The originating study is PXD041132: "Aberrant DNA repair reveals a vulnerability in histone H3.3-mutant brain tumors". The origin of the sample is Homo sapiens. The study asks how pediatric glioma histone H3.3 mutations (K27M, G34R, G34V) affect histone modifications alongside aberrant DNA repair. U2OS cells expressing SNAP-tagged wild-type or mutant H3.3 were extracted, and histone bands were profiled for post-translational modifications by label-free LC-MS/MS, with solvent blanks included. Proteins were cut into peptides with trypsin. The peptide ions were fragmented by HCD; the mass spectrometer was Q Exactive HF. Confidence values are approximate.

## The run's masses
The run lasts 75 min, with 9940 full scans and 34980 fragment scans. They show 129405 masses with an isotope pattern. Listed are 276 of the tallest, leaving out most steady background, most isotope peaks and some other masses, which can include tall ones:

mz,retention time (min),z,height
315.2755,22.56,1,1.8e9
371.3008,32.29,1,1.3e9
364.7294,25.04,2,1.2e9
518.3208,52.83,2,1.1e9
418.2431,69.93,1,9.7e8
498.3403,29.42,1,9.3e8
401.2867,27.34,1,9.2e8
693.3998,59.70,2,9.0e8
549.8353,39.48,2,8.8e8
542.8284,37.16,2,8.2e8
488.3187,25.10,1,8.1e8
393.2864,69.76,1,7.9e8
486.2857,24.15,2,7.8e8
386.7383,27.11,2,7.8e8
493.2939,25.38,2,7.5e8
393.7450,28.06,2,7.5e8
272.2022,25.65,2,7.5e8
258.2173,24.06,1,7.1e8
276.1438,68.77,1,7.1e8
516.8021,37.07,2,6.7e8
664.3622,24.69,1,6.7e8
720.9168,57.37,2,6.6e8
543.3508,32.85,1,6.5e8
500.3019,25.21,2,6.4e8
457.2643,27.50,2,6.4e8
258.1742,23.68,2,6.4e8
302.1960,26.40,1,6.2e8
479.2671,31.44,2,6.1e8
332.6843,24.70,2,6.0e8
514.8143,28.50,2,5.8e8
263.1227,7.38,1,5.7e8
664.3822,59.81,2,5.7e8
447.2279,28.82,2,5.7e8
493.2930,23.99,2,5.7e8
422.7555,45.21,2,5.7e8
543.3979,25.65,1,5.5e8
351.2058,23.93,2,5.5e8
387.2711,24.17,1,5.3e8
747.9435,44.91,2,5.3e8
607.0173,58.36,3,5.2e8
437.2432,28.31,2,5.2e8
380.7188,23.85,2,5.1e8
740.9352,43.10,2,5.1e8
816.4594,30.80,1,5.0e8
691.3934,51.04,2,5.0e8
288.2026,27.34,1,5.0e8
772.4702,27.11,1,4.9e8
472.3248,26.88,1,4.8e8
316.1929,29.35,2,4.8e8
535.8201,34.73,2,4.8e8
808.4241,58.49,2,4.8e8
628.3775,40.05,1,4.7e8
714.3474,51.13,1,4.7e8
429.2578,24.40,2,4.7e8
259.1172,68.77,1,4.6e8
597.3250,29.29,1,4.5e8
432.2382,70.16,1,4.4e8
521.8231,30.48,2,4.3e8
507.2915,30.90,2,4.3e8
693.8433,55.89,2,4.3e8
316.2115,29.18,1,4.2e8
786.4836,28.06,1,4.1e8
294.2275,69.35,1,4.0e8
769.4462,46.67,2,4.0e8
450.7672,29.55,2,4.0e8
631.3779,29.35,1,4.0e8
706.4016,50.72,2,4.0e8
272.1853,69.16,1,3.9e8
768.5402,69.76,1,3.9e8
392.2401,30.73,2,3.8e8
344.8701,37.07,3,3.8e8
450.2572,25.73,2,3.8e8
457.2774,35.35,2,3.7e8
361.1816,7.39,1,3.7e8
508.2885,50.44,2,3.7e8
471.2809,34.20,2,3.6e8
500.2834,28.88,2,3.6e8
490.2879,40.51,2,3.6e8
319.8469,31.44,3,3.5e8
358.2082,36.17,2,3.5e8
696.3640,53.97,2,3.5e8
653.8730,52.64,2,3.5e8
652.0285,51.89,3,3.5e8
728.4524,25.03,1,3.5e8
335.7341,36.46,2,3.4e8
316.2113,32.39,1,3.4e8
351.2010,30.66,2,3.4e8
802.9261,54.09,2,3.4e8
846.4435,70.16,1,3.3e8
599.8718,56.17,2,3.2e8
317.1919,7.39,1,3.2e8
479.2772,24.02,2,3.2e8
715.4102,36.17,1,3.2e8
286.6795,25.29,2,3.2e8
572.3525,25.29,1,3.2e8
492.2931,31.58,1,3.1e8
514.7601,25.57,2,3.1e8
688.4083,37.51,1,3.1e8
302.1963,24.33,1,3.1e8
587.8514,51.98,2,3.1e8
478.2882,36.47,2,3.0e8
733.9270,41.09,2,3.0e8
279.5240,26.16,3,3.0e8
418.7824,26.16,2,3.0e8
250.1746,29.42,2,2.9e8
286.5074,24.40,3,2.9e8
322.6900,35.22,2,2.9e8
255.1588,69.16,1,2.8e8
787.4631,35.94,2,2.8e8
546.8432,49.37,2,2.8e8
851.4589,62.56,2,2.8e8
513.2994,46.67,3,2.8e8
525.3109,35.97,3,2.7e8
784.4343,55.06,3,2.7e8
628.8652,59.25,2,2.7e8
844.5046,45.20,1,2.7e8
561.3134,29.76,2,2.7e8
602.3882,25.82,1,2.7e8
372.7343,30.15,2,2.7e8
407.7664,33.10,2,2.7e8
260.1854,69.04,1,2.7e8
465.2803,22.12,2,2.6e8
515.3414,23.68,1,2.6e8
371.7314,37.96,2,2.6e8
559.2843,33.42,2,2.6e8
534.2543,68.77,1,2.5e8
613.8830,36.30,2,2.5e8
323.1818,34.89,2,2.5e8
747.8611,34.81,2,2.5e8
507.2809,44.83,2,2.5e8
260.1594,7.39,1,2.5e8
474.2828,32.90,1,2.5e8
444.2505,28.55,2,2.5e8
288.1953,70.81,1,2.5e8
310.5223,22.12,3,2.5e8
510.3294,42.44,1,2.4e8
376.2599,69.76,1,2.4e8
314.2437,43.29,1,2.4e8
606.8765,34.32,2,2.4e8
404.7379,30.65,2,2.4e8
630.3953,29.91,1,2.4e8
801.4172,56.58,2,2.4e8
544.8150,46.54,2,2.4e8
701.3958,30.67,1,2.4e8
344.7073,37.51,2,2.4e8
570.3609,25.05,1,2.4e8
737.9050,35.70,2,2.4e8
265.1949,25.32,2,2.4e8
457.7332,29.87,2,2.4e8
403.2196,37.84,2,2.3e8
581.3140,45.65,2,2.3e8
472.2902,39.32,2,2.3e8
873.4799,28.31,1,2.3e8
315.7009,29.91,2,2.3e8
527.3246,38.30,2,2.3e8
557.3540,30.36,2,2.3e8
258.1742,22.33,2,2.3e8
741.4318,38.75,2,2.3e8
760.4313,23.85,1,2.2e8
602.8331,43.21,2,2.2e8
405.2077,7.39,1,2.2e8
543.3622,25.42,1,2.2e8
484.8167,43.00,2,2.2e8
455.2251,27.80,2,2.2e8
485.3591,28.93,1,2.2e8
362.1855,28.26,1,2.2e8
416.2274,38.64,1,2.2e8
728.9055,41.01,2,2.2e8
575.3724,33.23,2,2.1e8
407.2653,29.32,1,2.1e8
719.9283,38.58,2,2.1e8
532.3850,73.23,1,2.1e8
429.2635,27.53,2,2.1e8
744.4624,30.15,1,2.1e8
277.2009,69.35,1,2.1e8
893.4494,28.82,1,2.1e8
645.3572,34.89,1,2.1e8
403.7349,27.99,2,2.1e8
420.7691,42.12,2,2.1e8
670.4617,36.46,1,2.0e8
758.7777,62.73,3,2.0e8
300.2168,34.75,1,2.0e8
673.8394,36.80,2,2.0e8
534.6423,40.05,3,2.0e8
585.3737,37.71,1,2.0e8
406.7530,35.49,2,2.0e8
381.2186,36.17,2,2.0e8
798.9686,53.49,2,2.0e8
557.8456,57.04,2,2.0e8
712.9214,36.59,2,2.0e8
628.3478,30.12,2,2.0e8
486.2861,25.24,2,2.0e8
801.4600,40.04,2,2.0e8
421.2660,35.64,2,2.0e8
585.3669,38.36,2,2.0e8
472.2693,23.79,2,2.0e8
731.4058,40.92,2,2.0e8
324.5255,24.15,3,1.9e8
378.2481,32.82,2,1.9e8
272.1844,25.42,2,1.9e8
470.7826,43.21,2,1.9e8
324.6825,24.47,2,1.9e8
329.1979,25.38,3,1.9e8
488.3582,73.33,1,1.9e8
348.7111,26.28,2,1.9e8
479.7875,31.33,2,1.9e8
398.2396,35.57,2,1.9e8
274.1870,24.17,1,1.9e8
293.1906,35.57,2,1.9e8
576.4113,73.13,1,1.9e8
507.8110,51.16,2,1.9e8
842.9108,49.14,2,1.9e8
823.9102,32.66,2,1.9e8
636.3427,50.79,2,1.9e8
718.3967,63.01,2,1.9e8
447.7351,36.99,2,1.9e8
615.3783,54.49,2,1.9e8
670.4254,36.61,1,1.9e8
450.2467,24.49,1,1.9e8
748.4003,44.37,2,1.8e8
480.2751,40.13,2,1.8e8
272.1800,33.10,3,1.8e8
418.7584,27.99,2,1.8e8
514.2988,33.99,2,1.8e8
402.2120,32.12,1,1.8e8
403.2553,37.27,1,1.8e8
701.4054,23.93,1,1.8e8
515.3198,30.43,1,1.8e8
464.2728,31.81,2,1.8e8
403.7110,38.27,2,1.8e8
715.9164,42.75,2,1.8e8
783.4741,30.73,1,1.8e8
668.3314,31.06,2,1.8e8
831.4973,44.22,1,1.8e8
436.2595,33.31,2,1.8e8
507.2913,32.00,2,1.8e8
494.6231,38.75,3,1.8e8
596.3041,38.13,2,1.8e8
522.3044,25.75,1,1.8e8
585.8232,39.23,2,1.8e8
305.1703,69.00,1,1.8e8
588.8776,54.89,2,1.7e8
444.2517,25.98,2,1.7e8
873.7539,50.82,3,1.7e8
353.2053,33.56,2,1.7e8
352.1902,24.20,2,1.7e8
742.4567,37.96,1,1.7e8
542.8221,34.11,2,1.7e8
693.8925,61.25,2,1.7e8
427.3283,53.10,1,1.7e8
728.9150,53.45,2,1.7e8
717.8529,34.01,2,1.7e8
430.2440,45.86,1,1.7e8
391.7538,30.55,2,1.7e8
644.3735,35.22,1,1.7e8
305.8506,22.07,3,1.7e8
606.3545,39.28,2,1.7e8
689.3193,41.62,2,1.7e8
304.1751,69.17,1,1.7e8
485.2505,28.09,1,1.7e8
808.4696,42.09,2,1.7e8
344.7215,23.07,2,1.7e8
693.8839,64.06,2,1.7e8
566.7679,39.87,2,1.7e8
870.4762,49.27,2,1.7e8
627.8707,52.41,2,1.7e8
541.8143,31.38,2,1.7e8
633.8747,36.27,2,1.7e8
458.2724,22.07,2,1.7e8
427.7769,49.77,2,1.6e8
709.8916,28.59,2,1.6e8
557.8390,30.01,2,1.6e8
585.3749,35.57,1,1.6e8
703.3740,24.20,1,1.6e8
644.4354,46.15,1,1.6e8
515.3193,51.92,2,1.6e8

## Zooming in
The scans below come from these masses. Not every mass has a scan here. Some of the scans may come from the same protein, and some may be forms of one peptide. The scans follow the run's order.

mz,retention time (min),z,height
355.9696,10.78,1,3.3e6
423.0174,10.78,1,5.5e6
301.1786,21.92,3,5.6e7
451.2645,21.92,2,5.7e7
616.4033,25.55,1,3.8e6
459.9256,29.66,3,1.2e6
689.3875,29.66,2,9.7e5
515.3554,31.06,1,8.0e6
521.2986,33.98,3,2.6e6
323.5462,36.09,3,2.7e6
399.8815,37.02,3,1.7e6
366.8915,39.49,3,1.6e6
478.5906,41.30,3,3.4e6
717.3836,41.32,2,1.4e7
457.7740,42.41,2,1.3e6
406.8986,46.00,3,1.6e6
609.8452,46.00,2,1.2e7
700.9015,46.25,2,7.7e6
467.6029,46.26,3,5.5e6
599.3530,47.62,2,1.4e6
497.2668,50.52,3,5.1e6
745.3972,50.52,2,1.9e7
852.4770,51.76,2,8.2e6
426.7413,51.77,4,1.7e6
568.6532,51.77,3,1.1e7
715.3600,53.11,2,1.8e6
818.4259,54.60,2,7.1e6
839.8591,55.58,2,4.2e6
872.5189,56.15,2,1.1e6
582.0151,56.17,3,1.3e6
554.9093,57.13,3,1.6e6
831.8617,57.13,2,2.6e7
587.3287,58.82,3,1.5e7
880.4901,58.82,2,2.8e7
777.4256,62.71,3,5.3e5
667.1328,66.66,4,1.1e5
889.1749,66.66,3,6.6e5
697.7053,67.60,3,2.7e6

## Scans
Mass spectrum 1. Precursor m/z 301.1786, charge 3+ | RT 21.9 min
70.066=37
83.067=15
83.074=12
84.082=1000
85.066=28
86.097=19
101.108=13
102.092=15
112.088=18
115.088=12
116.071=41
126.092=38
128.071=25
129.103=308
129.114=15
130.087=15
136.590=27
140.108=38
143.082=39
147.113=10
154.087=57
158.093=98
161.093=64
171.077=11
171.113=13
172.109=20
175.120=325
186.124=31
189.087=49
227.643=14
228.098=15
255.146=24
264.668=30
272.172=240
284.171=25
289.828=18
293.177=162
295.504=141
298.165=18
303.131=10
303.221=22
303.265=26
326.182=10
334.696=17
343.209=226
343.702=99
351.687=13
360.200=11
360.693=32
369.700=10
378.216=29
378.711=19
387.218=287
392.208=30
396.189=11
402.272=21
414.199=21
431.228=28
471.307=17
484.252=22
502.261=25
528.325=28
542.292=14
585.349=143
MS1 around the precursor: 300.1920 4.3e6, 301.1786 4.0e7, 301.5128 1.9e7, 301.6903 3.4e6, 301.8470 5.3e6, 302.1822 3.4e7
Ion assignments: y1 (175.120), y2 (272.172), y2^2 (136.590), y3 (343.209), y3^2 (172.109), y4 (471.307), y5 (528.325), y5^2 (264.668), y6 (585.349), y6^2 (293.177), y7^2 (343.702), y8^2 (387.218), b5 (431.228), y1-17 (158.093), y2-17 (255.146), y3-17 (326.182), y4-17^2 (227.643), y7-18^2 (334.696), y8-18^2 (378.216), b5-17 (414.199), b6-17 (542.292), a1 (101.108), prec-17^3 (295.504), internal-ST-28 (161.093), internal-ST-18 (171.077), internal-GK (186.124), internal-ST (189.087), internal-STGG (303.131), immonium P (70.066), immonium K-17 (84.082), immonium R-17 (112.088), immonium R (129.114)
Best hit: KSTGGKAPR
Confidence: 99%
From: Histone H3.3 (H3-3A, P84243) (or a close relative)

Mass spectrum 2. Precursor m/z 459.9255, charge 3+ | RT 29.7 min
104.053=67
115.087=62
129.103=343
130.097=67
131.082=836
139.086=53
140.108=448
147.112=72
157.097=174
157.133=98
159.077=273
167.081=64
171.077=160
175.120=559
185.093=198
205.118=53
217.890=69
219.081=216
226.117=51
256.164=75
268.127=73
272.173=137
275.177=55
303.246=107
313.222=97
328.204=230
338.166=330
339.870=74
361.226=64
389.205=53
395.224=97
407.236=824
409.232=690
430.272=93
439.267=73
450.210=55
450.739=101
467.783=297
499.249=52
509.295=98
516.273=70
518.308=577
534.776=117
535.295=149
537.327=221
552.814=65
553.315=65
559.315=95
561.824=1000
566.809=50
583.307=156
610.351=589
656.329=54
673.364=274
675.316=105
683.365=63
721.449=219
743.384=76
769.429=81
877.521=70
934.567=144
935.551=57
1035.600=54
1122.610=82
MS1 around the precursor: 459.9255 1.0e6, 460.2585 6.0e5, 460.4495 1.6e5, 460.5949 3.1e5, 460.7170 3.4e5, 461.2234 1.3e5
Ion assignments: y1 (175.120), y3 (409.232), y3^2 (205.118), y4 (537.327), y5 (721.449), y5^2 (361.226), y8 (934.567), y8^2 (467.783), y9 (1035.600), y9^2 (518.308), y10^2 (561.824), y11^2 (610.351), y11^3 (407.236), b2 (159.077), y10-18^2 (552.814), y10-17^2 (553.315), a2 (131.082), internal-GV-28 (129.103), internal-GV (157.097), internal-PS-18 (167.081), internal-PS (185.093), internal-K(prop)K (313.222), internal-PSTGGV (499.249)
Best hit: SAPSTGGVK(prop)KPHR
Confidence: 90%
From: Histone H3.3 (H3-3A, P84243)

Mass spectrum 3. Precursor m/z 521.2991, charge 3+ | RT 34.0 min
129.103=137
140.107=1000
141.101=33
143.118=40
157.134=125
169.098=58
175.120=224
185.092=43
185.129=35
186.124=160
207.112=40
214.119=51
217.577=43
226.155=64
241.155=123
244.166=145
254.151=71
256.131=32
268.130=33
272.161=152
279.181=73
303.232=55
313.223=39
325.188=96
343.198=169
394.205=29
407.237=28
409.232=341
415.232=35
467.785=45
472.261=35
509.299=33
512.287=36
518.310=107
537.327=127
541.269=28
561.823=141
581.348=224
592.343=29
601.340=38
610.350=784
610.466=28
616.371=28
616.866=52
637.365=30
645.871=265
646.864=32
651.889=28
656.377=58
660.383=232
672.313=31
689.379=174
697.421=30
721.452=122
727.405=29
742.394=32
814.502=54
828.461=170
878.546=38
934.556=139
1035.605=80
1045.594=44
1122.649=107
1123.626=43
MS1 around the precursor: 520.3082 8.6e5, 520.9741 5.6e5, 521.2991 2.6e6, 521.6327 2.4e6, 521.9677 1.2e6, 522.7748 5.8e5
Against scan 2, this peptide measures about 184.12 Da heavier. Recurring here: scan 2's y5, y8, y8^2, y9, y9^2, y10^2, y11^2 and y11^3. Shifted by that mass: that scan's b2 to 343.198 (b3 here).
Ion assignments: y1 (175.120), y3 (409.232), y4 (537.327), y5 (721.452), y8 (934.556), y8^2 (467.785), y9 (1035.605), y9^2 (518.310), y10 (1122.649), y10^2 (561.823), y11^2 (610.350), y11^3 (407.237), y12^2 (645.871), y13^2 (689.379), b2 (272.161), b3 (343.198), y9-18^2 (509.299), y11-18^2 (601.340), y12-17^2 (637.365), b2-18 (254.151), b3-18 (325.188), a1 (157.134), a2 (244.166), internal-AP-28 (141.101), internal-AP (169.098), internal-PS (185.092), internal-GGV (214.119), internal-KP (226.155), internal-SAP (256.131), internal-K(prop)K (313.223)
Best hit: K(prop)SAPSTGGVK(prop)KPHR
Confidence: 75%
Other contenders: (prop)-KSAPSTGGVK(prop)KPHR, 10%
Same sequence; the site is what is uncertain.
From: Histone H3.3 (H3-3A, P84243)

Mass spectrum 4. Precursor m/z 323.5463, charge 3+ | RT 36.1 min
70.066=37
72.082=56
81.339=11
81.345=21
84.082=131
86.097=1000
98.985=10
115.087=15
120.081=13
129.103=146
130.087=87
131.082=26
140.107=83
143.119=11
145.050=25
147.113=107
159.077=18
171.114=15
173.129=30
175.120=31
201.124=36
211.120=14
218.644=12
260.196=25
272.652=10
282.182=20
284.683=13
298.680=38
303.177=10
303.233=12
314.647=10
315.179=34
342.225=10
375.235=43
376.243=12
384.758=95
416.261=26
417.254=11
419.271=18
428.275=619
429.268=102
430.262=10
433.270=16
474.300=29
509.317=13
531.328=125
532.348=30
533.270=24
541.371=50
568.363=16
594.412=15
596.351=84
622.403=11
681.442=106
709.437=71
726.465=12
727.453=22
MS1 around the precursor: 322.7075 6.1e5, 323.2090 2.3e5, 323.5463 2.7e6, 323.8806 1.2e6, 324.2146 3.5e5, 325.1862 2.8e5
Ion assignments: y1 (147.113), y2 (260.196), y4 (541.371), y6^2 (384.758), y7^2 (428.275), b2 (201.124), b6 (709.437), y1-18 (129.103), y1-17 (130.087), y6-17^2 (376.243), y7-18^2 (419.271), a2 (173.129), a6 (681.442), internal-SA-28 (131.082), internal-SA (159.077), internal-PK(prop) (282.182), internal-SAR (315.179), internal-ARPK(prop) (509.317), immonium P (70.066), immonium K-17 (84.082), immonium L/I (86.097)
Best hit: LSARPK(prop)LK
Confidence: 85%
Other contenders: something else, 15%
From: Glutathione S-transferase P (GSTP1, P09211)

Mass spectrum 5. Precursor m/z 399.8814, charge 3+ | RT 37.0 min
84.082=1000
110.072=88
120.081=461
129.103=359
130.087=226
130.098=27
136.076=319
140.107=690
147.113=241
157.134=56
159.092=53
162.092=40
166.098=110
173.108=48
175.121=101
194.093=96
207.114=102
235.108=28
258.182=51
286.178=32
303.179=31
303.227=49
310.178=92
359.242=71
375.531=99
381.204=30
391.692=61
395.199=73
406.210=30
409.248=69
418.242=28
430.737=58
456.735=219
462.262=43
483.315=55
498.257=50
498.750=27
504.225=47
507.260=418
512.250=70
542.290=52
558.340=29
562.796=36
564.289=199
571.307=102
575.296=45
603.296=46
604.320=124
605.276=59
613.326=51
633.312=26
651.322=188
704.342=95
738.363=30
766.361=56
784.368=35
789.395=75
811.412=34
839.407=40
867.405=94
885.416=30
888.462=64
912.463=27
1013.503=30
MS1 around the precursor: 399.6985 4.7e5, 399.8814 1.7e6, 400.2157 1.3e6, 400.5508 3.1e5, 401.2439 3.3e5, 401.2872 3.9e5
Ion assignments: y1 (147.113), y2 (310.178), y3 (409.248), y6 (811.412), y6^2 (406.210), y7 (912.463), y7^2 (456.735), y8 (1013.503), y8^2 (507.260), b2 (286.178), b6 (789.395), b6^2 (395.199), b7 (888.462), y1-18 (129.103), y1-17 (130.087), y8-18^2 (498.257), y8-17^2 (498.750), a1 (157.134), a2 (258.182), internal-TMRD (504.225), immonium K-17 (84.082), immonium Y (136.076)
Best hit: K(prop)TTMRDVYK
Confidence: 75%
Other contenders: (prop)-KTTMRDVYK, 15%
Same sequence; the site is what is uncertain.
From: Rab GDP dissociation inhibitor beta (GDI2, P50395)

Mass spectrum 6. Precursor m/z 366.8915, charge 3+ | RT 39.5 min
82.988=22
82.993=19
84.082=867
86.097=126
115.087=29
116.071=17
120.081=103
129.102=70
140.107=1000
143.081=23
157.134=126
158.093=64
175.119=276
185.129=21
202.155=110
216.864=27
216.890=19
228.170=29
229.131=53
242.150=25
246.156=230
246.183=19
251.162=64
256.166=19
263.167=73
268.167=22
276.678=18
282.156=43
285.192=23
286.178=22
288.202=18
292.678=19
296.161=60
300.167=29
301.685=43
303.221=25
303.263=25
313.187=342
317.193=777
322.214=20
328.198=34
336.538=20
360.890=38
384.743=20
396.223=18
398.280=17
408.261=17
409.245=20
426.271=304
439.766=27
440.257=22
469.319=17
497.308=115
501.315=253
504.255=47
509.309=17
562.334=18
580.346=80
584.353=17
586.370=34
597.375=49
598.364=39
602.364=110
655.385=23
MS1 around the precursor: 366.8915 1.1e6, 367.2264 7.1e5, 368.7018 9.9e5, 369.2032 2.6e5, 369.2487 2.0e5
Ion assignments: y1 (175.119), y2 (246.156), y3 (317.193), y4 (501.315), y4^2 (251.162), y5 (602.364), y5^2 (301.685), b2 (313.187), b3 (426.271), b4 (497.308), y1-17 (158.093), y2-17 (229.131), y3-17 (300.167), y5-18 (584.353), y5-18^2 (292.678), y6-18 (655.385), y6-18^2 (328.198), y7-18^2 (384.743), b2-17 (296.161), b3-18 (408.261), b3-17 (409.245), b5-18 (580.346), a1 (157.134), a2 (285.192), a3 (398.280), prec-18^3 (360.890), internal-AA-28 (115.087), internal-AA (143.081), internal-LA (185.129), internal-K(prop)A-28 (228.170), internal-QL (242.150), internal-K(prop)A (256.166), internal-TK(prop)-18 (268.167), internal-TK(prop) (286.178), immonium L/I (86.097)
Best hit: K(prop)QLATK(prop)AAR
Confidence: 60%
Other contenders: (prop)-KQLATK(prop)AAR, 25%; something else, 15%
Same sequence; the site is what is uncertain.
From: Histone H3.3 (H3-3A, P84243) (or a close relative)

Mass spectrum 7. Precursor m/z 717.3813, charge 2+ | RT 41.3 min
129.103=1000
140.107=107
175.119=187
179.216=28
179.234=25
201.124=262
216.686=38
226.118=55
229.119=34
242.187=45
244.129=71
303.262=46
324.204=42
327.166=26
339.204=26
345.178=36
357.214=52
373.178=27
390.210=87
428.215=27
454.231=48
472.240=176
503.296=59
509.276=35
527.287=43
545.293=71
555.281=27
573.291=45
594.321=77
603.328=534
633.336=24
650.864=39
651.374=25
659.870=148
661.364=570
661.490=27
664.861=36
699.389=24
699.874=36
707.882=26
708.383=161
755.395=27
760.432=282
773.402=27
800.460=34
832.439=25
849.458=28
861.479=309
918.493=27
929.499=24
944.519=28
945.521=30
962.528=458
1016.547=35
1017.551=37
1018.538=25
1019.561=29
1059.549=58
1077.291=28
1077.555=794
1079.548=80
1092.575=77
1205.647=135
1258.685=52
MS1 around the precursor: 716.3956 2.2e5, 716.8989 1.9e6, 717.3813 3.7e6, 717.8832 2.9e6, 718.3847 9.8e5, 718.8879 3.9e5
Ion assignments: y1 (175.119), y3 (390.210), y4 (503.296), y6 (661.364), y7 (760.432), y8 (861.479), y9 (962.528), y10 (1077.555), y11 (1205.647), y11^2 (603.328), y12^2 (659.870), b2 (229.119), b3 (357.214), b4 (472.240), b5 (573.291), b7 (773.402), y9-18 (944.519), y10-18 (1059.549), y11-18^2 (594.321), y12-18^2 (650.864), b3-18 (339.204), b4-18 (454.231), b5-18 (555.281), b7-18 (755.395), a2 (201.124), a5 (545.293), prec-18^2 (708.383), internal-IK (242.187), internal-KD (244.129), internal-KDT-18 (327.166), internal-KDT (345.178), y9-18 M+1 (945.521)
Best hit: DIKDTTVGTLSQR
Confidence: 99%
From: 26S proteasome non-ATPase regulatory subunit 7 (PSMD7, P51665)

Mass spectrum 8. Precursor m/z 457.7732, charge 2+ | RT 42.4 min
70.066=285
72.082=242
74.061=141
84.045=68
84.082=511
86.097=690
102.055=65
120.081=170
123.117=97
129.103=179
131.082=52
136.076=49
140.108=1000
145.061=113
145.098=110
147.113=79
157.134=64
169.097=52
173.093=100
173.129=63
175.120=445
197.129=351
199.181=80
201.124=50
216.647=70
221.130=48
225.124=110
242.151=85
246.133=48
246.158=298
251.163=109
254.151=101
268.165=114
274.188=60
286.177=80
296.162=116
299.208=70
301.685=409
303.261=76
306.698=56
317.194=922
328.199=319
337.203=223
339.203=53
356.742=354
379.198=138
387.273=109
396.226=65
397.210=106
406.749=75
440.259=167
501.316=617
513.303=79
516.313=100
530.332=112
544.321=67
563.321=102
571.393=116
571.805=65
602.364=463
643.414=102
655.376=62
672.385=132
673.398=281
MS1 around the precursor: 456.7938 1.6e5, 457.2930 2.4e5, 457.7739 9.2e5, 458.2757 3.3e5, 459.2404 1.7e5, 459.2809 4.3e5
Ion assignments: y1 (175.120), y2 (246.158), y3 (317.194), y4 (501.316), y4^2 (251.163), y5 (602.364), y5^2 (301.685), y6 (673.398), y6^2 (337.203), b2 (242.151), y6-18^2 (328.199), b2-17 (225.124), b3-17 (296.162), b4-18 (396.226), b4-17 (397.210), internal-AT-28 (145.098), internal-AT (173.093), internal-TK(prop)-18 (268.165), internal-TK(prop) (286.177), immonium T (74.061), immonium Q-17 (84.045), immonium L/I (86.097)
Best hit: QLATK(prop)AAR
Confidence: 90%
From: Histone H3.3 (H3-3A, P84243) (or a close relative)

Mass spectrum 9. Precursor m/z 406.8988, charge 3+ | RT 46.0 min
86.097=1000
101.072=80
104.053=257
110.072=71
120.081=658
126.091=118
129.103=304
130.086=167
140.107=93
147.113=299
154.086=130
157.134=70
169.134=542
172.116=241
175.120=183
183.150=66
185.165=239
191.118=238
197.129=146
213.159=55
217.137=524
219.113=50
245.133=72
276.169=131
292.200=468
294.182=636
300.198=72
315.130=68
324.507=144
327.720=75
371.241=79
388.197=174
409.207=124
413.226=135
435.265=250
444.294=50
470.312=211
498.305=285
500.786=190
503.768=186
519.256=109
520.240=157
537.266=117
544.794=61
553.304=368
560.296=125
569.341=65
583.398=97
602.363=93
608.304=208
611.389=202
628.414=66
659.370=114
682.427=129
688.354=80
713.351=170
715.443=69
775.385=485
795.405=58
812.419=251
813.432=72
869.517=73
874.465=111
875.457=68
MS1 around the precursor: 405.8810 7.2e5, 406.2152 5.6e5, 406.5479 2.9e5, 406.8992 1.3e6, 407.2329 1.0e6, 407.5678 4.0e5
Ion assignments: y1 (147.113), y2 (294.182), y3 (409.207), y4 (537.266), y5 (608.304), y8^2 (503.768), y9^2 (553.304), b2 (213.159), b4 (498.305), b5 (611.389), b6 (682.427), y1-18 (129.103), y1-17 (130.086), y2-18 (276.169), y4-18 (519.256), y4-17 (520.240), y9-17^2 (544.794), a2 (185.165), a4 (470.312), internal-AQD (315.130), immonium L/I (86.097), immonium Q (101.072), immonium F (120.081)
Best hit: LVREIAQDFK
Confidence: 99%
From: Histone H3.3 (H3-3A, P84243) (or a close relative)

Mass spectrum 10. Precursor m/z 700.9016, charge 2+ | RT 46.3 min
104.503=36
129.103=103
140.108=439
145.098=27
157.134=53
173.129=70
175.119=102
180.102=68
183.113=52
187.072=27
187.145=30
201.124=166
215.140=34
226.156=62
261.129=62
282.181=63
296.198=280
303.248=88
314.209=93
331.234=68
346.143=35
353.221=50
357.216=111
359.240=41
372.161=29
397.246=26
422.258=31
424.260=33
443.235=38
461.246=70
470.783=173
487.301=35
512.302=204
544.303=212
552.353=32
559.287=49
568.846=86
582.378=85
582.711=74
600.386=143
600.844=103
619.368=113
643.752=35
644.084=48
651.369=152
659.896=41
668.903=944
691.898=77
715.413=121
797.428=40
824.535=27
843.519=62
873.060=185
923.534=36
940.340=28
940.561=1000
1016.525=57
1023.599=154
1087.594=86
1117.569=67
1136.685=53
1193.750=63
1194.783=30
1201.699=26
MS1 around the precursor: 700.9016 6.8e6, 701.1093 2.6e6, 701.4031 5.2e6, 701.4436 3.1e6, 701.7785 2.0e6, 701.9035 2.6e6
Ion assignments: y1 (175.119), y3 (359.240), y4 (487.301), y5 (600.386), y6 (715.413), y7^2 (422.258), y8 (940.561), y8^2 (470.783), y9 (1087.594), y9^2 (544.303), y10^2 (600.844), y11^2 (651.369), b2 (201.124), b3 (314.209), b4 (461.246), y8-17 (923.534), y9-64 (1023.599), y9-64^2 (512.302), y10-64 (1136.685), y10-64^2 (568.846), y11-64^2 (619.368), b2-18 (183.113), b3-18 (296.198), b4-64 (397.246), b4-18 (443.235), a2 (173.129), prec-64^2 (668.903), prec-18^2 (691.898), internal-TI-28 (187.145), internal-TI (215.140), internal-PK (226.156), internal-IM(ox) (261.129), internal-KDI (357.216)
Best hit: VTIM(ox)PKDIQLAR
Confidence: 99%
From: Histone H3.3 (H3-3A, P84243) (or a close relative)

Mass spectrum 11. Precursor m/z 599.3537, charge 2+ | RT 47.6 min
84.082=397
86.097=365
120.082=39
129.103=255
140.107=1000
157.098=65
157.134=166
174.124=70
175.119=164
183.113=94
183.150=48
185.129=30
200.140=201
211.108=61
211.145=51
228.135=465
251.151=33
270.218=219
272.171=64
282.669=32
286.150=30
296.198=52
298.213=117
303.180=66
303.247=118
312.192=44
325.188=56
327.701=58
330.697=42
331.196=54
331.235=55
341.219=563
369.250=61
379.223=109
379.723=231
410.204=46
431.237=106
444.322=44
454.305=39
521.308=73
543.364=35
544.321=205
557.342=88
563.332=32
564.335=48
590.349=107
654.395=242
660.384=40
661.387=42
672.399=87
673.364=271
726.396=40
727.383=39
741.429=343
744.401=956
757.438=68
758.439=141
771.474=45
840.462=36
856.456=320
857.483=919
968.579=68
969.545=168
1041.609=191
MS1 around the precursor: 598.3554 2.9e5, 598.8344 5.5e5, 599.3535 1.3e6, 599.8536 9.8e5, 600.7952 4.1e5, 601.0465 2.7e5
Ion assignments: y1 (175.119), y2 (303.180), y3 (431.237), y4 (544.321), y5 (673.364), y6 (744.401), y7 (857.483), y8 (1041.609), y8^2 (521.308), b2 (157.098), b3 (341.219), b4 (454.305), y2-17 (286.150), y6-18 (726.396), y6-17 (727.383), y7-17 (840.462), a2 (129.103), prec-18^2 (590.349), internal-LA-28 (157.134), internal-LA (185.129), internal-K(prop)L-28 (270.218), internal-K(prop)L (298.213), internal-K(prop)LA (369.250), immonium L/I (86.097)
Best hit: GVK(prop)LAELQQR
Confidence: 90%
From: Vesicle-associated membrane protein 5 (VAMP5, O95183)

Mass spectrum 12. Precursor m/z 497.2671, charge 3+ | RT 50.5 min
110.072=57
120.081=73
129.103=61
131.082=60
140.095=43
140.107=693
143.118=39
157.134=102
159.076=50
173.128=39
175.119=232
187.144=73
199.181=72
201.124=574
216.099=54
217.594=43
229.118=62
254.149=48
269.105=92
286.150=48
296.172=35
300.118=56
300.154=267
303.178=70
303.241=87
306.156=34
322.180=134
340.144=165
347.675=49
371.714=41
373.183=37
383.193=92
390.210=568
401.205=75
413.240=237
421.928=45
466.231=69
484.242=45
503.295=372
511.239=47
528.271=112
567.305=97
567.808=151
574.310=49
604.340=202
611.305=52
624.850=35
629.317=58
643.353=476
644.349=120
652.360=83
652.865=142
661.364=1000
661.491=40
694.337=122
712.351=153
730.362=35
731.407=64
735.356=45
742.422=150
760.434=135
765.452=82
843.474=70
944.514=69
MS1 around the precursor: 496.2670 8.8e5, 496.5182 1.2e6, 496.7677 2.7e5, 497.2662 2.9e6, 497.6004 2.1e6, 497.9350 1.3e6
Against scan 7, this peptide measures about 56.03 Da heavier. Shared peaks include scan 7's b2, y1, y3, y4, y6 and y7. Shifted by that mass: that scan's b3 to 413.240, b4 to 528.271, b5 to 629.317.
Ion assignments: y1 (175.119), y2 (303.178), y3 (390.210), y4 (503.295), y5 (604.340), y6 (661.364), y7 (760.434), b2 (229.118), b3 (413.240), b4 (528.271), b5 (629.317), b6 (730.362), y2-17 (286.150), y3-17 (373.183), y6-18 (643.353), y6-18^2 (322.180), y7-18 (742.422), y7-18^2 (371.714), y8-18 (843.474), y9-18 (944.514), b4-17 (511.239), b5-18 (611.305), b5-18^2 (306.156), b6-18 (712.351), a2 (201.124), internal-GT-28 (131.082), internal-GT (159.076), internal-SQ (216.099), internal-K(prop)D (300.154), internal-K(prop)DT-18 (383.193), internal-K(prop)DT (401.205)
Best hit: DIK(prop)DTTVGTLSQR
Confidence: 90%
From: 26S proteasome non-ATPase regulatory subunit 7 (PSMD7, P51665)

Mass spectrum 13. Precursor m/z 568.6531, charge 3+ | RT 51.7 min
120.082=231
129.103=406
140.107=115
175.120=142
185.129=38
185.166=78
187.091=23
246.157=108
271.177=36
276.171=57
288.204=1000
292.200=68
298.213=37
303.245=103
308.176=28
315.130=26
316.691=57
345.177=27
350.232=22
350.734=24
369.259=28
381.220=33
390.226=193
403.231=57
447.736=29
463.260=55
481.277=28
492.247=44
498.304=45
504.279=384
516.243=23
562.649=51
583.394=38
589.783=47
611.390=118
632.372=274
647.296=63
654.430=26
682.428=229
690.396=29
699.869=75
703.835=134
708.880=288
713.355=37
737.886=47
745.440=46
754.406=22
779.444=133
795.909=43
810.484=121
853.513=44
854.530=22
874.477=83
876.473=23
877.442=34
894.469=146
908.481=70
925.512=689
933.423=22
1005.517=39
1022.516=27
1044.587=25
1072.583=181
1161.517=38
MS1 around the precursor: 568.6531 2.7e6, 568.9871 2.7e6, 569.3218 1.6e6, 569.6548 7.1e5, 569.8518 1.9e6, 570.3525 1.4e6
Against scan 9, the neutral mass is about 485.26 Da heavier. Recurring here: that scan's b4, b5 and b6. Shifted by that mass: that scan's y1 to 632.372 (y5 here), y2 to 779.444 (y6 here), y3 to 894.469 (y7 here).
Ion assignments: y1 (175.120), y2 (288.204), y3 (403.231), y4 (504.279), y5 (632.372), y5^2 (316.691), y6 (779.444), y6^2 (390.226), y7 (894.469), y7^2 (447.736), b3 (369.259), b4 (498.304), b5 (611.390), b6 (682.428), b7 (810.484), b8 (925.512), b8^2 (463.260), b9 (1072.583), b12^2 (708.880), y2-17 (271.177), y5-17^2 (308.176), y6-18^2 (381.220), y7-17 (877.442), y12-17^2 (737.886), b4-17 (481.277), b8-17 (908.481), b12-18^2 (699.869), a2 (185.166), a5 (583.394), a6 (654.430), a9 (1044.587), prec-18^3 (562.649), internal-IA (185.129), internal-FK (276.171), internal-AQD (315.130), internal-KTD (345.177), internal-DFKT (492.247), immonium F (120.082)
Best hit: LVREIAQDFKTDLR
Confidence: 99%
From: Histone H3.3 (H3-3A, P84243) (or a close relative)

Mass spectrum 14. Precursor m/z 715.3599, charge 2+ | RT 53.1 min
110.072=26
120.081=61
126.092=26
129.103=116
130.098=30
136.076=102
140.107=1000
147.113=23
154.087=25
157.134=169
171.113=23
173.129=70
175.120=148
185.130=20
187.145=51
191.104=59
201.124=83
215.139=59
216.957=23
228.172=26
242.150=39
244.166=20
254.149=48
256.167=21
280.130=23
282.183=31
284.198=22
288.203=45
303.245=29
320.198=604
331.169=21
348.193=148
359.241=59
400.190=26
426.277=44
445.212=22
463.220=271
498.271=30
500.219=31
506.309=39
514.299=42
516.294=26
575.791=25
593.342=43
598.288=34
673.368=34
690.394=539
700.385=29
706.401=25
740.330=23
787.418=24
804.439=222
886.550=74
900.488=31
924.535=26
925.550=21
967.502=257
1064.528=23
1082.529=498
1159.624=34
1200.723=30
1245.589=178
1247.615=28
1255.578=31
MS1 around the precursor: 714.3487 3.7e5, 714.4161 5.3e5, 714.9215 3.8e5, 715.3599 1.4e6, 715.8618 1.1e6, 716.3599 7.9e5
Ion assignments: y1 (175.120), y2 (288.203), y3 (359.241), y4 (506.309), y5 (593.342), y6 (690.394), y7 (804.439), y8 (967.502), y9 (1082.529), y10 (1245.589), b2 (348.193), b3 (463.220), b5 (740.330), y6-17 (673.368), y7-17 (787.418), y9-18 (1064.528), b2-17 (331.169), b3-18 (445.212), a1 (157.134), a2 (320.198), internal-AI (185.130), immonium F (120.081), immonium Y (136.076)
Best hit: K(prop)YDYNPSFAIR
Confidence: 90%
From: 5'-nucleotidase domain-containing protein 2 (NT5DC2, Q9H857)

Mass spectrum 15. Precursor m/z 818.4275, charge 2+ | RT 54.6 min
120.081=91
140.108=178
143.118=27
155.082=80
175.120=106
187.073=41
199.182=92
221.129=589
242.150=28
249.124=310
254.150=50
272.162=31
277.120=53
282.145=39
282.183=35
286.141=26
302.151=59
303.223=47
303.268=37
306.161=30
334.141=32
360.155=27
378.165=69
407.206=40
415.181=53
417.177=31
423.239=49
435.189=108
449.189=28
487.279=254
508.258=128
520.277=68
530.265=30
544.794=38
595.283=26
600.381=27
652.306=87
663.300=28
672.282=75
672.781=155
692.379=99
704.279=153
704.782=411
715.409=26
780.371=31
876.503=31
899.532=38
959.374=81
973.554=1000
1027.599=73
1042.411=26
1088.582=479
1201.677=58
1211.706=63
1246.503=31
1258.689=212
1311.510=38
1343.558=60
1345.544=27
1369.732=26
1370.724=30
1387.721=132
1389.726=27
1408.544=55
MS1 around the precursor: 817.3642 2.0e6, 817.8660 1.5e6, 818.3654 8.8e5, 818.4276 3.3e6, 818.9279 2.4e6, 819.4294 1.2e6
Ion assignments: y1 (175.120), y2 (306.161), y3 (407.206), y4 (508.258), y5 (692.379), y6 (876.503), y7 (973.554), y7^2 (487.279), y8 (1088.582), y8^2 (544.794), y9 (1201.677), y10 (1258.689), y11 (1387.721), b2 (249.124), b3 (378.165), b4 (435.189), b6 (663.300), y11-18 (1369.732), b3-18 (360.155), b4-18 (417.177), b5-18 (530.265), a2 (221.129), internal-EG (187.073), internal-FE (277.120), internal-PK(prop) (282.183), internal-GID (286.141), internal-FEG (334.141), internal-EGID (415.181), immonium F (120.081)
Best hit: TFEGIDPK(prop)K(prop)TTMR
Confidence: 90%
From: Rab GDP dissociation inhibitor beta (GDI2, P50395)

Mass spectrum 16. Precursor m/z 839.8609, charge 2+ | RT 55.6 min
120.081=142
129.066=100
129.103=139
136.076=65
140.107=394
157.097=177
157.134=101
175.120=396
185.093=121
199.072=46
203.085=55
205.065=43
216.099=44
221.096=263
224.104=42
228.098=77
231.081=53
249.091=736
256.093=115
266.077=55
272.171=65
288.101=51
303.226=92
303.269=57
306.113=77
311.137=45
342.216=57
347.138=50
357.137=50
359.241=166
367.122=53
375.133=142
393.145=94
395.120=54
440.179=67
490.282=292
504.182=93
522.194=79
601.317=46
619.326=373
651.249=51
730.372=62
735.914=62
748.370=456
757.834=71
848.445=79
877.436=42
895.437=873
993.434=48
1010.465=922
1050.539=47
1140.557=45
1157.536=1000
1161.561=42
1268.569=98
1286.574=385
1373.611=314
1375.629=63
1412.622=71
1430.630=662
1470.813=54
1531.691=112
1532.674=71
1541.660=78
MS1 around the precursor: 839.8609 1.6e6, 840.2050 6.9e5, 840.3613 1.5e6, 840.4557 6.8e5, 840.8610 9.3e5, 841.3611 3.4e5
Ion assignments: y1 (175.120), y2 (359.241), y3 (490.282), y4 (619.326), y5 (748.370), y6 (895.437), y7 (1010.465), y8 (1157.536), y9 (1286.574), y10 (1373.611), y11 (1430.630), y12 (1531.691), b2 (249.091), b3 (306.113), b4 (393.145), b5 (522.194), y2-17 (342.216), y4-18 (601.317), y7-17 (993.434), y9-18 (1268.569), y11-18 (1412.622), y12-17^2 (757.834), b2-64 (185.093), b2-18 (231.081), b3-18 (288.101), b4-18 (375.133), b5-18 (504.182), b6-18 (651.249), a2 (221.096), immonium F (120.081)
Best hit: M(ox)TGSEFDFEEMK(prop)R
Confidence: 90%
From: Rab GDP dissociation inhibitor beta (GDI2, P50395)

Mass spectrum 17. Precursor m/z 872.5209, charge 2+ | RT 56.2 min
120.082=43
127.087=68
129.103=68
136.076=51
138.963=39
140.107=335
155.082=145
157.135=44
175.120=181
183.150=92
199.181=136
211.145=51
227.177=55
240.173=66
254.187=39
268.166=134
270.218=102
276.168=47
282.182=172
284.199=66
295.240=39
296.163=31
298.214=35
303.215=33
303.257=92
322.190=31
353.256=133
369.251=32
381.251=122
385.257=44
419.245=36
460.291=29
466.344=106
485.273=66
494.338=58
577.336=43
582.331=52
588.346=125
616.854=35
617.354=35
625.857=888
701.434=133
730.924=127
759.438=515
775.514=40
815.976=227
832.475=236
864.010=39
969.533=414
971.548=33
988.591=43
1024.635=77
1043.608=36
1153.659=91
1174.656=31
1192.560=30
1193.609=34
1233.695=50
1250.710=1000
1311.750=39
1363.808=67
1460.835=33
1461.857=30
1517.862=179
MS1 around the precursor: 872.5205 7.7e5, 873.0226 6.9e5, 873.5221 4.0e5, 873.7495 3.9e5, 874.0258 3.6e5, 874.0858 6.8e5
Ion assignments: y1 (175.120), y2 (276.168), y3 (460.291), y4 (588.346), y5 (701.434), y6 (832.475), y7 (969.533), y7^2 (485.273), y8 (1153.659), y8^2 (577.336), y9 (1250.710), y9^2 (625.857), y10 (1363.808), y11 (1460.835), y11^2 (730.924), y12 (1517.862), y12^2 (759.438), y13^2 (815.976), b2 (227.177), b3 (284.199), b4 (381.251), b5 (494.338), b7 (775.514), b9 (1043.608), y9-17 (1233.695), y9-18^2 (616.854), y9-17^2 (617.354), a2 (199.181), a4 (353.256), a5 (466.344), prec-17^2 (864.010), internal-GP-28 (127.087), internal-GP (155.082), internal-PL-28 (183.150), internal-PL (211.145), internal-PK(prop)-28 (254.187), internal-LGP (268.166), internal-PK(prop) (282.182), internal-K(prop)H (322.190), internal-PK(prop)H (419.245)
Best hit: ILGPLPK(prop)HMIQK(prop)TR
Confidence: 90%
From: Dual specificity protein kinase CLK1 (CLK1, P49759)

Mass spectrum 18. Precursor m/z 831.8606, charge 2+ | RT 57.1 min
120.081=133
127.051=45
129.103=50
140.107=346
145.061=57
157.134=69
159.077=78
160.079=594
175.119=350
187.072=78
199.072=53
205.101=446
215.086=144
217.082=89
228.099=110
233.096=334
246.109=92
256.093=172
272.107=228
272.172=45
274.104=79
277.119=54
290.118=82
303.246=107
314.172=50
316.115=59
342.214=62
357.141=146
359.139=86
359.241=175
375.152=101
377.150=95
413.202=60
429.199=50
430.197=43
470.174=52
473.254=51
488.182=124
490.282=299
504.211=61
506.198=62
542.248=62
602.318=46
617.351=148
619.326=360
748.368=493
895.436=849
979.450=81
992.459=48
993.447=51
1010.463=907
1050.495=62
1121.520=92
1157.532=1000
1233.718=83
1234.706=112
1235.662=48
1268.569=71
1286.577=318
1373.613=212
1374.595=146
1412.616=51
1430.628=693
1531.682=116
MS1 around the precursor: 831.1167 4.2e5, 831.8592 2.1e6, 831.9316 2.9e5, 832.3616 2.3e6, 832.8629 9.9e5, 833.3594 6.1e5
Compared with scan 16, this peptide measures about 16.00 Da lighter. The peaks in common include that scan's y5, y6, y7, y8, y9, y10, y11 and y12. Shifted by that mass: scan 16's b2 to 233.096, b3 to 290.118, b4 to 377.150, b5 to 506.198.
Ion assignments: y1 (175.119), y2 (359.241), y3 (490.282), y4 (619.326), y5 (748.368), y6 (895.436), y7 (1010.463), y8 (1157.532), y9 (1286.577), y10 (1373.613), y11 (1430.628), y12 (1531.682), b2 (233.096), b3 (290.118), b4 (377.150), b5 (506.198), y2-17 (342.214), y3-17 (473.254), y7-18 (992.459), y7-17 (993.447), y9-18 (1268.569), y11-18 (1412.616), b2-18 (215.086), b3-18 (272.107), b4-18 (359.139), b5-18 (488.182), a2 (205.101), internal-GS-18 (127.051), internal-GS (145.061), internal-TG (159.077), internal-SE-18 (199.072), internal-SE (217.082), internal-TGS-18 (228.099), internal-TGS (246.109), internal-GSE-18 (256.093), internal-GSE (274.104), internal-EF (277.119), internal-TGSE (375.152), immonium F (120.081)
Best hit: MTGSEFDFEEMK(prop)R
Confidence: 90%
From: Rab GDP dissociation inhibitor beta (GDI2, P50395)

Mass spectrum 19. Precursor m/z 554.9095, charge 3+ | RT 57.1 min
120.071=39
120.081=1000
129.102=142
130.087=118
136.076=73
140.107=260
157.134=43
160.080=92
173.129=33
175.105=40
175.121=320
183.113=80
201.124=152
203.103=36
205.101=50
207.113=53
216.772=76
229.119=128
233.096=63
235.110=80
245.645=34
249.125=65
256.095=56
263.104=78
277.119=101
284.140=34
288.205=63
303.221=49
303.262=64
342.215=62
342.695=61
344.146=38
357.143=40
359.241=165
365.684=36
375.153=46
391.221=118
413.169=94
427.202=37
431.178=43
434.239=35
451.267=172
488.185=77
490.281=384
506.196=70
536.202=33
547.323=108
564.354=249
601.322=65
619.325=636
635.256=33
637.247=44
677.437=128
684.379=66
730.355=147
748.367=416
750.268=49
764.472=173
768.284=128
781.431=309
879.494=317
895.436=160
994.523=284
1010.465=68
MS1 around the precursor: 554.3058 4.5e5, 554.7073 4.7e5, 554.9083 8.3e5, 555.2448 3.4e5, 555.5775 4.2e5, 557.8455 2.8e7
The same neutral mass as scan 18, at another charge and at about the same time. Shared peaks include that scan's b5, y1, y2, y3, y4, y5, y6 and y7.
Ion assignments: y1 (175.121), y2 (359.241), y3 (490.281), y3^2 (245.645), y4 (619.325), y5 (748.367), y6 (895.436), y7 (1010.465), b2 (233.096), b5 (506.196), b7 (768.284), y2-17 (342.215), y5-18 (730.355), y5-18^2 (365.684), b5-18 (488.185), b6-18 (635.256), a2 (205.101), internal-FD-28 (235.110), internal-EF-28 (249.125), internal-FD (263.104), internal-EF (277.119), internal-TGSE (375.153), immonium F (120.081)
Best hit: MTGSEFDFEEMK(prop)R
Confidence: 90%
From: Rab GDP dissociation inhibitor beta (GDI2, P50395)

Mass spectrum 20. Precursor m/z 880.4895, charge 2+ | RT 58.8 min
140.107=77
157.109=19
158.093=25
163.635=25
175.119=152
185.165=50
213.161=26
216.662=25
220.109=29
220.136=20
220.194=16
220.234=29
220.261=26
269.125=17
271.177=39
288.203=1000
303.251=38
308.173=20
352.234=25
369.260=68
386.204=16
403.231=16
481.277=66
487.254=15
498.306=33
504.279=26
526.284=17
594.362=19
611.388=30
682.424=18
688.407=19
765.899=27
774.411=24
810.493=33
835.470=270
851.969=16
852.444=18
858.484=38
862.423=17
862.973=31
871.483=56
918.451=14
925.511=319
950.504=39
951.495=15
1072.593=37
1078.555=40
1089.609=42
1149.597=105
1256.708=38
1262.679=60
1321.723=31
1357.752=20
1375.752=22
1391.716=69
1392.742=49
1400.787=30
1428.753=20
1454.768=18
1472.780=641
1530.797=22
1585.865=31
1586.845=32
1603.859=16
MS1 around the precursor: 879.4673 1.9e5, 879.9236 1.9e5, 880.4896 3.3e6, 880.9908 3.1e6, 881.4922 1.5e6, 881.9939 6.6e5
Relative to scan 13, the neutral mass is about 56.03 Da heavier. Shared peaks include that scan's b6, b7, b8, b9, y1, y2, y3 and y4. Shifted by that mass: that scan's y5 to 688.407, y6 to 835.470, y7 to 950.504.
Ion assignments: y1 (175.119), y2 (288.203), y3 (403.231), y4 (504.279), y5 (688.407), y6 (835.470), y7 (950.504), y8 (1078.555), y9 (1149.597), y10 (1262.679), y11 (1391.716), y12^2 (774.411), b2 (213.161), b3 (369.260), b4 (498.306), b5 (611.388), b6 (682.424), b7 (810.493), b8 (925.511), b9 (1072.593), b10 (1256.708), b11 (1357.752), b12 (1472.780), b13 (1585.865), y1-18 (157.109), y1-17 (158.093), y2-17 (271.177), y3-17 (386.204), y4-17 (487.254), y12-17 (1530.797), y12-17^2 (765.899), b3-17 (352.234), b4-17 (481.277), b5-17 (594.362), b12-18 (1454.768), a2 (185.165), prec-18^2 (871.483)
Best hit: LVREIAQDFK(prop)TDLR
Confidence: 90%
From: Histone H3.3 (H3-3A, P84243) (or a close relative)

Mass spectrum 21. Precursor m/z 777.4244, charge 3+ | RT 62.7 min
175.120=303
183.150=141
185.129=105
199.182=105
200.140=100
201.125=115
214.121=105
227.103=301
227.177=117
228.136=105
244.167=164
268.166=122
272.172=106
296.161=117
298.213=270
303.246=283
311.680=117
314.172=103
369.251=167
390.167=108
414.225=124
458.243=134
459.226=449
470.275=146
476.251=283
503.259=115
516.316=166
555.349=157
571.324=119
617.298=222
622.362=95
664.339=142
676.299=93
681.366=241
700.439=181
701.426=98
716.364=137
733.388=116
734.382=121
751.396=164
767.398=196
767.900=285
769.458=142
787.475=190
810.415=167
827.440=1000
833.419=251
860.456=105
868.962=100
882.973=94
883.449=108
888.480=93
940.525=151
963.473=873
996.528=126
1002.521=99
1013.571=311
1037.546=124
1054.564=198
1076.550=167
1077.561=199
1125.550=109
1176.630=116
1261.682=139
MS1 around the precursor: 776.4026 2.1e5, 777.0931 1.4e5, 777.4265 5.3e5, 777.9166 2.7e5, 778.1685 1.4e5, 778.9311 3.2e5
Ion assignments: y5 (503.259), y6 (617.298), y8 (827.440), y8^2 (414.225), y9 (940.525), y10 (1054.564), b2 (298.213), b3 (369.251), b3^2 (185.129), b4 (516.316), b6 (700.439), b7 (787.475), b9 (1013.571), b10 (1176.630), y8-17 (810.415), y10-17 (1037.546), b7-18 (769.458), internal-PEY (390.167), internal-PEYVNL (716.364)
Best hit: LK(prop)AFLASPEYVNLPINGNGKQ via the M+1 peak
Confidence: 90%
From: Glutathione S-transferase P (GSTP1, P09211)

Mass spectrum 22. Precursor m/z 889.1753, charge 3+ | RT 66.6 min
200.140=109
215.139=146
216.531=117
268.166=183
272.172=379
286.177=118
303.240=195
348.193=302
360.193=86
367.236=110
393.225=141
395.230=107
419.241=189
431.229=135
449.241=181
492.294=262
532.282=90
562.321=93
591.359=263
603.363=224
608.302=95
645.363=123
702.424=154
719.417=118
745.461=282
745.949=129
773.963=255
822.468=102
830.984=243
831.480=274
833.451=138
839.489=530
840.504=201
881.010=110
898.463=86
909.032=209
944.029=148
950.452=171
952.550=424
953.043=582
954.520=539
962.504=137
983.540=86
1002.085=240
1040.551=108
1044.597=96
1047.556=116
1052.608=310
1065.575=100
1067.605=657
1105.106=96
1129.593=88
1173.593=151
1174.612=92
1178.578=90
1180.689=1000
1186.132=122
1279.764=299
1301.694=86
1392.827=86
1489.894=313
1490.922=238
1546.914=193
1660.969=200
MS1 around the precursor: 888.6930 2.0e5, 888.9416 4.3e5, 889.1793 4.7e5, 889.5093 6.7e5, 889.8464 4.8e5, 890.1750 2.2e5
Ion assignments: y2 (272.172), y3 (419.241), y4 (603.363), y5 (702.424), y6 (839.489), y7 (954.520), y8 (1067.605), y9 (1180.689), y10 (1279.764), y11 (1392.827), y12 (1489.894), y12^2 (745.461), y13 (1546.914), y13^2 (773.963), y14 (1660.969), y14^2 (830.984), y16^2 (909.032), y17^2 (952.550), y18^2 (1002.085), y19^2 (1052.608), b2 (215.139), b4 (562.321), y6-17 (822.468), y17-17^2 (944.029), b3-18 (360.193), b5-18 (645.363), internal-GPL (268.166), internal-K(prop)T (286.177), internal-YK(prop) (348.193), internal-GPLV (367.236), internal-TYK(prop)-18 (431.229), internal-TYK(prop) (449.241), y14^2 M+1 (831.480), y17^2 M+1 (953.043)
Best hit: LTYK(prop)TVSGVNGPLVILDHVK(prop)FPR
Confidence: 90%
From: V-type proton ATPase subunit B, brain isoform (ATP6V1B2, P21281)

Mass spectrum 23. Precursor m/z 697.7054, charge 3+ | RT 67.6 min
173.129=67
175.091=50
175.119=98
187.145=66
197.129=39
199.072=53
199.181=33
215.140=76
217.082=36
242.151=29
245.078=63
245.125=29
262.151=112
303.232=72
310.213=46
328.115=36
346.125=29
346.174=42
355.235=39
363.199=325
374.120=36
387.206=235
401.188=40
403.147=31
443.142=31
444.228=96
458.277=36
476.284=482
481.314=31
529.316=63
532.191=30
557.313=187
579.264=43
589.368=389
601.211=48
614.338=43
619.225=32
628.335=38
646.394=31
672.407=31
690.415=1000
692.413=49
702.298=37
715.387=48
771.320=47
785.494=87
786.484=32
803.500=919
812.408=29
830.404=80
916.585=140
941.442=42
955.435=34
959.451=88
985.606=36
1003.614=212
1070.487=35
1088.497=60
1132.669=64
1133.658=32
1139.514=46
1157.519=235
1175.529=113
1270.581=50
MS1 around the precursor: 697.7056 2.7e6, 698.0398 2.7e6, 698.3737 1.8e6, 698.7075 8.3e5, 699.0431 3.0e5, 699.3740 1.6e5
Ion assignments: no assignments
Best hit: not identified

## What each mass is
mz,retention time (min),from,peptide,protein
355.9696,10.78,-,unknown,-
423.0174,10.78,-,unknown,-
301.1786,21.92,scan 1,KSTGGKAPR,H3-3A (or a close relative)
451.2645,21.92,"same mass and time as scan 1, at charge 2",KSTGGKAPR,H3-3A (or a close relative)
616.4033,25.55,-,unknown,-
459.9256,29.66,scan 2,SAPSTGGVK(prop)KPHR,H3-3A
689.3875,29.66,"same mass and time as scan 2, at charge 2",SAPSTGGVK(prop)KPHR,H3-3A
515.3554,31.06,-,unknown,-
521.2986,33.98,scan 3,K(prop)SAPSTGGVK(prop)KPHR (site uncertain),H3-3A
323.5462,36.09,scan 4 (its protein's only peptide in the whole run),LSARPK(prop)LK,GSTP1 (rests on one peptide)
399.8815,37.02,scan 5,K(prop)TTMRDVYK (site uncertain),GDI2
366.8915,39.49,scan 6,K(prop)QLATK(prop)AAR (site uncertain),H3-3A (or a close relative)
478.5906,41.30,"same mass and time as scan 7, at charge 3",DIKDTTVGTLSQR,PSMD7
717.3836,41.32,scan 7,DIKDTTVGTLSQR,PSMD7
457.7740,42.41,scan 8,QLATK(prop)AAR,H3-3A (or a close relative)
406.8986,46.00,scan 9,LVREIAQDFK,H3-3A (or a close relative)
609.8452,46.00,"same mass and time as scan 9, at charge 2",LVREIAQDFK,H3-3A (or a close relative)
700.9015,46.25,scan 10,VTIM(ox)PKDIQLAR,H3-3A (or a close relative)
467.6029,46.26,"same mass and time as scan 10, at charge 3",VTIM(ox)PKDIQLAR,H3-3A (or a close relative)
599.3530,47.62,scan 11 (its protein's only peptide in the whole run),GVK(prop)LAELQQR,VAMP5 (rests on one peptide)
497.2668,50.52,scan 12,DIK(prop)DTTVGTLSQR,PSMD7
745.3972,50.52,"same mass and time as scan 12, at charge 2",DIK(prop)DTTVGTLSQR,PSMD7
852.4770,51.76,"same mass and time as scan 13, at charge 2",LVREIAQDFKTDLR,H3-3A (or a close relative)
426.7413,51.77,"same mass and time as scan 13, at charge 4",LVREIAQDFKTDLR,H3-3A (or a close relative)
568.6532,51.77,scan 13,LVREIAQDFKTDLR,H3-3A (or a close relative)
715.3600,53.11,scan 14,K(prop)YDYNPSFAIR,NT5DC2
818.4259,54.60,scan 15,TFEGIDPK(prop)K(prop)TTMR,GDI2
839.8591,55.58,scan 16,M(ox)TGSEFDFEEMK(prop)R,GDI2
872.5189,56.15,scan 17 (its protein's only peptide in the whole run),ILGPLPK(prop)HMIQK(prop)TR,CLK1 (rests on one peptide)
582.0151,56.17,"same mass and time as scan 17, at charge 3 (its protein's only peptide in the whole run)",ILGPLPK(prop)HMIQK(prop)TR,CLK1 (rests on one peptide)
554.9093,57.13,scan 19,MTGSEFDFEEMK(prop)R,GDI2
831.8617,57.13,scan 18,MTGSEFDFEEMK(prop)R,GDI2
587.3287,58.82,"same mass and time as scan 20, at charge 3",LVREIAQDFK(prop)TDLR,H3-3A (or a close relative)
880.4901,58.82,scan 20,LVREIAQDFK(prop)TDLR,H3-3A (or a close relative)
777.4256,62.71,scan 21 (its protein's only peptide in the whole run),LK(prop)AFLASPEYVNLPINGNGKQ via the M+1 peak,GSTP1 (rests on one peptide)
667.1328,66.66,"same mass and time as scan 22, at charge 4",LTYK(prop)TVSGVNGPLVILDHVK(prop)FPR,ATP6V1B2
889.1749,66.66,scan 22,LTYK(prop)TVSGVNGPLVILDHVK(prop)FPR,ATP6V1B2
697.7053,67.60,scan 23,unknown,-

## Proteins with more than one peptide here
- Scans 1, 2, 3, 6, 8, 9, 10, 13 and 20: 8 peptides of Histone H3.3 (H3-3A, P84243). These scans cover residues 10-41, 71-84 and 118-129 of its 136 residues. 6 of the peptides could also come from a close relative.
- Scans 4 and 21: 2 peptides of Glutathione S-transferase P (GSTP1, P09211). These scans cover residues 184-210 of its 210 residues.
- Scans 5, 15, 16, 18 and 19: 3 peptides of Rab GDP dissociation inhibitor beta (GDI2, P50395). These scans cover residues 157-173 and 424-436 of its 445 residues.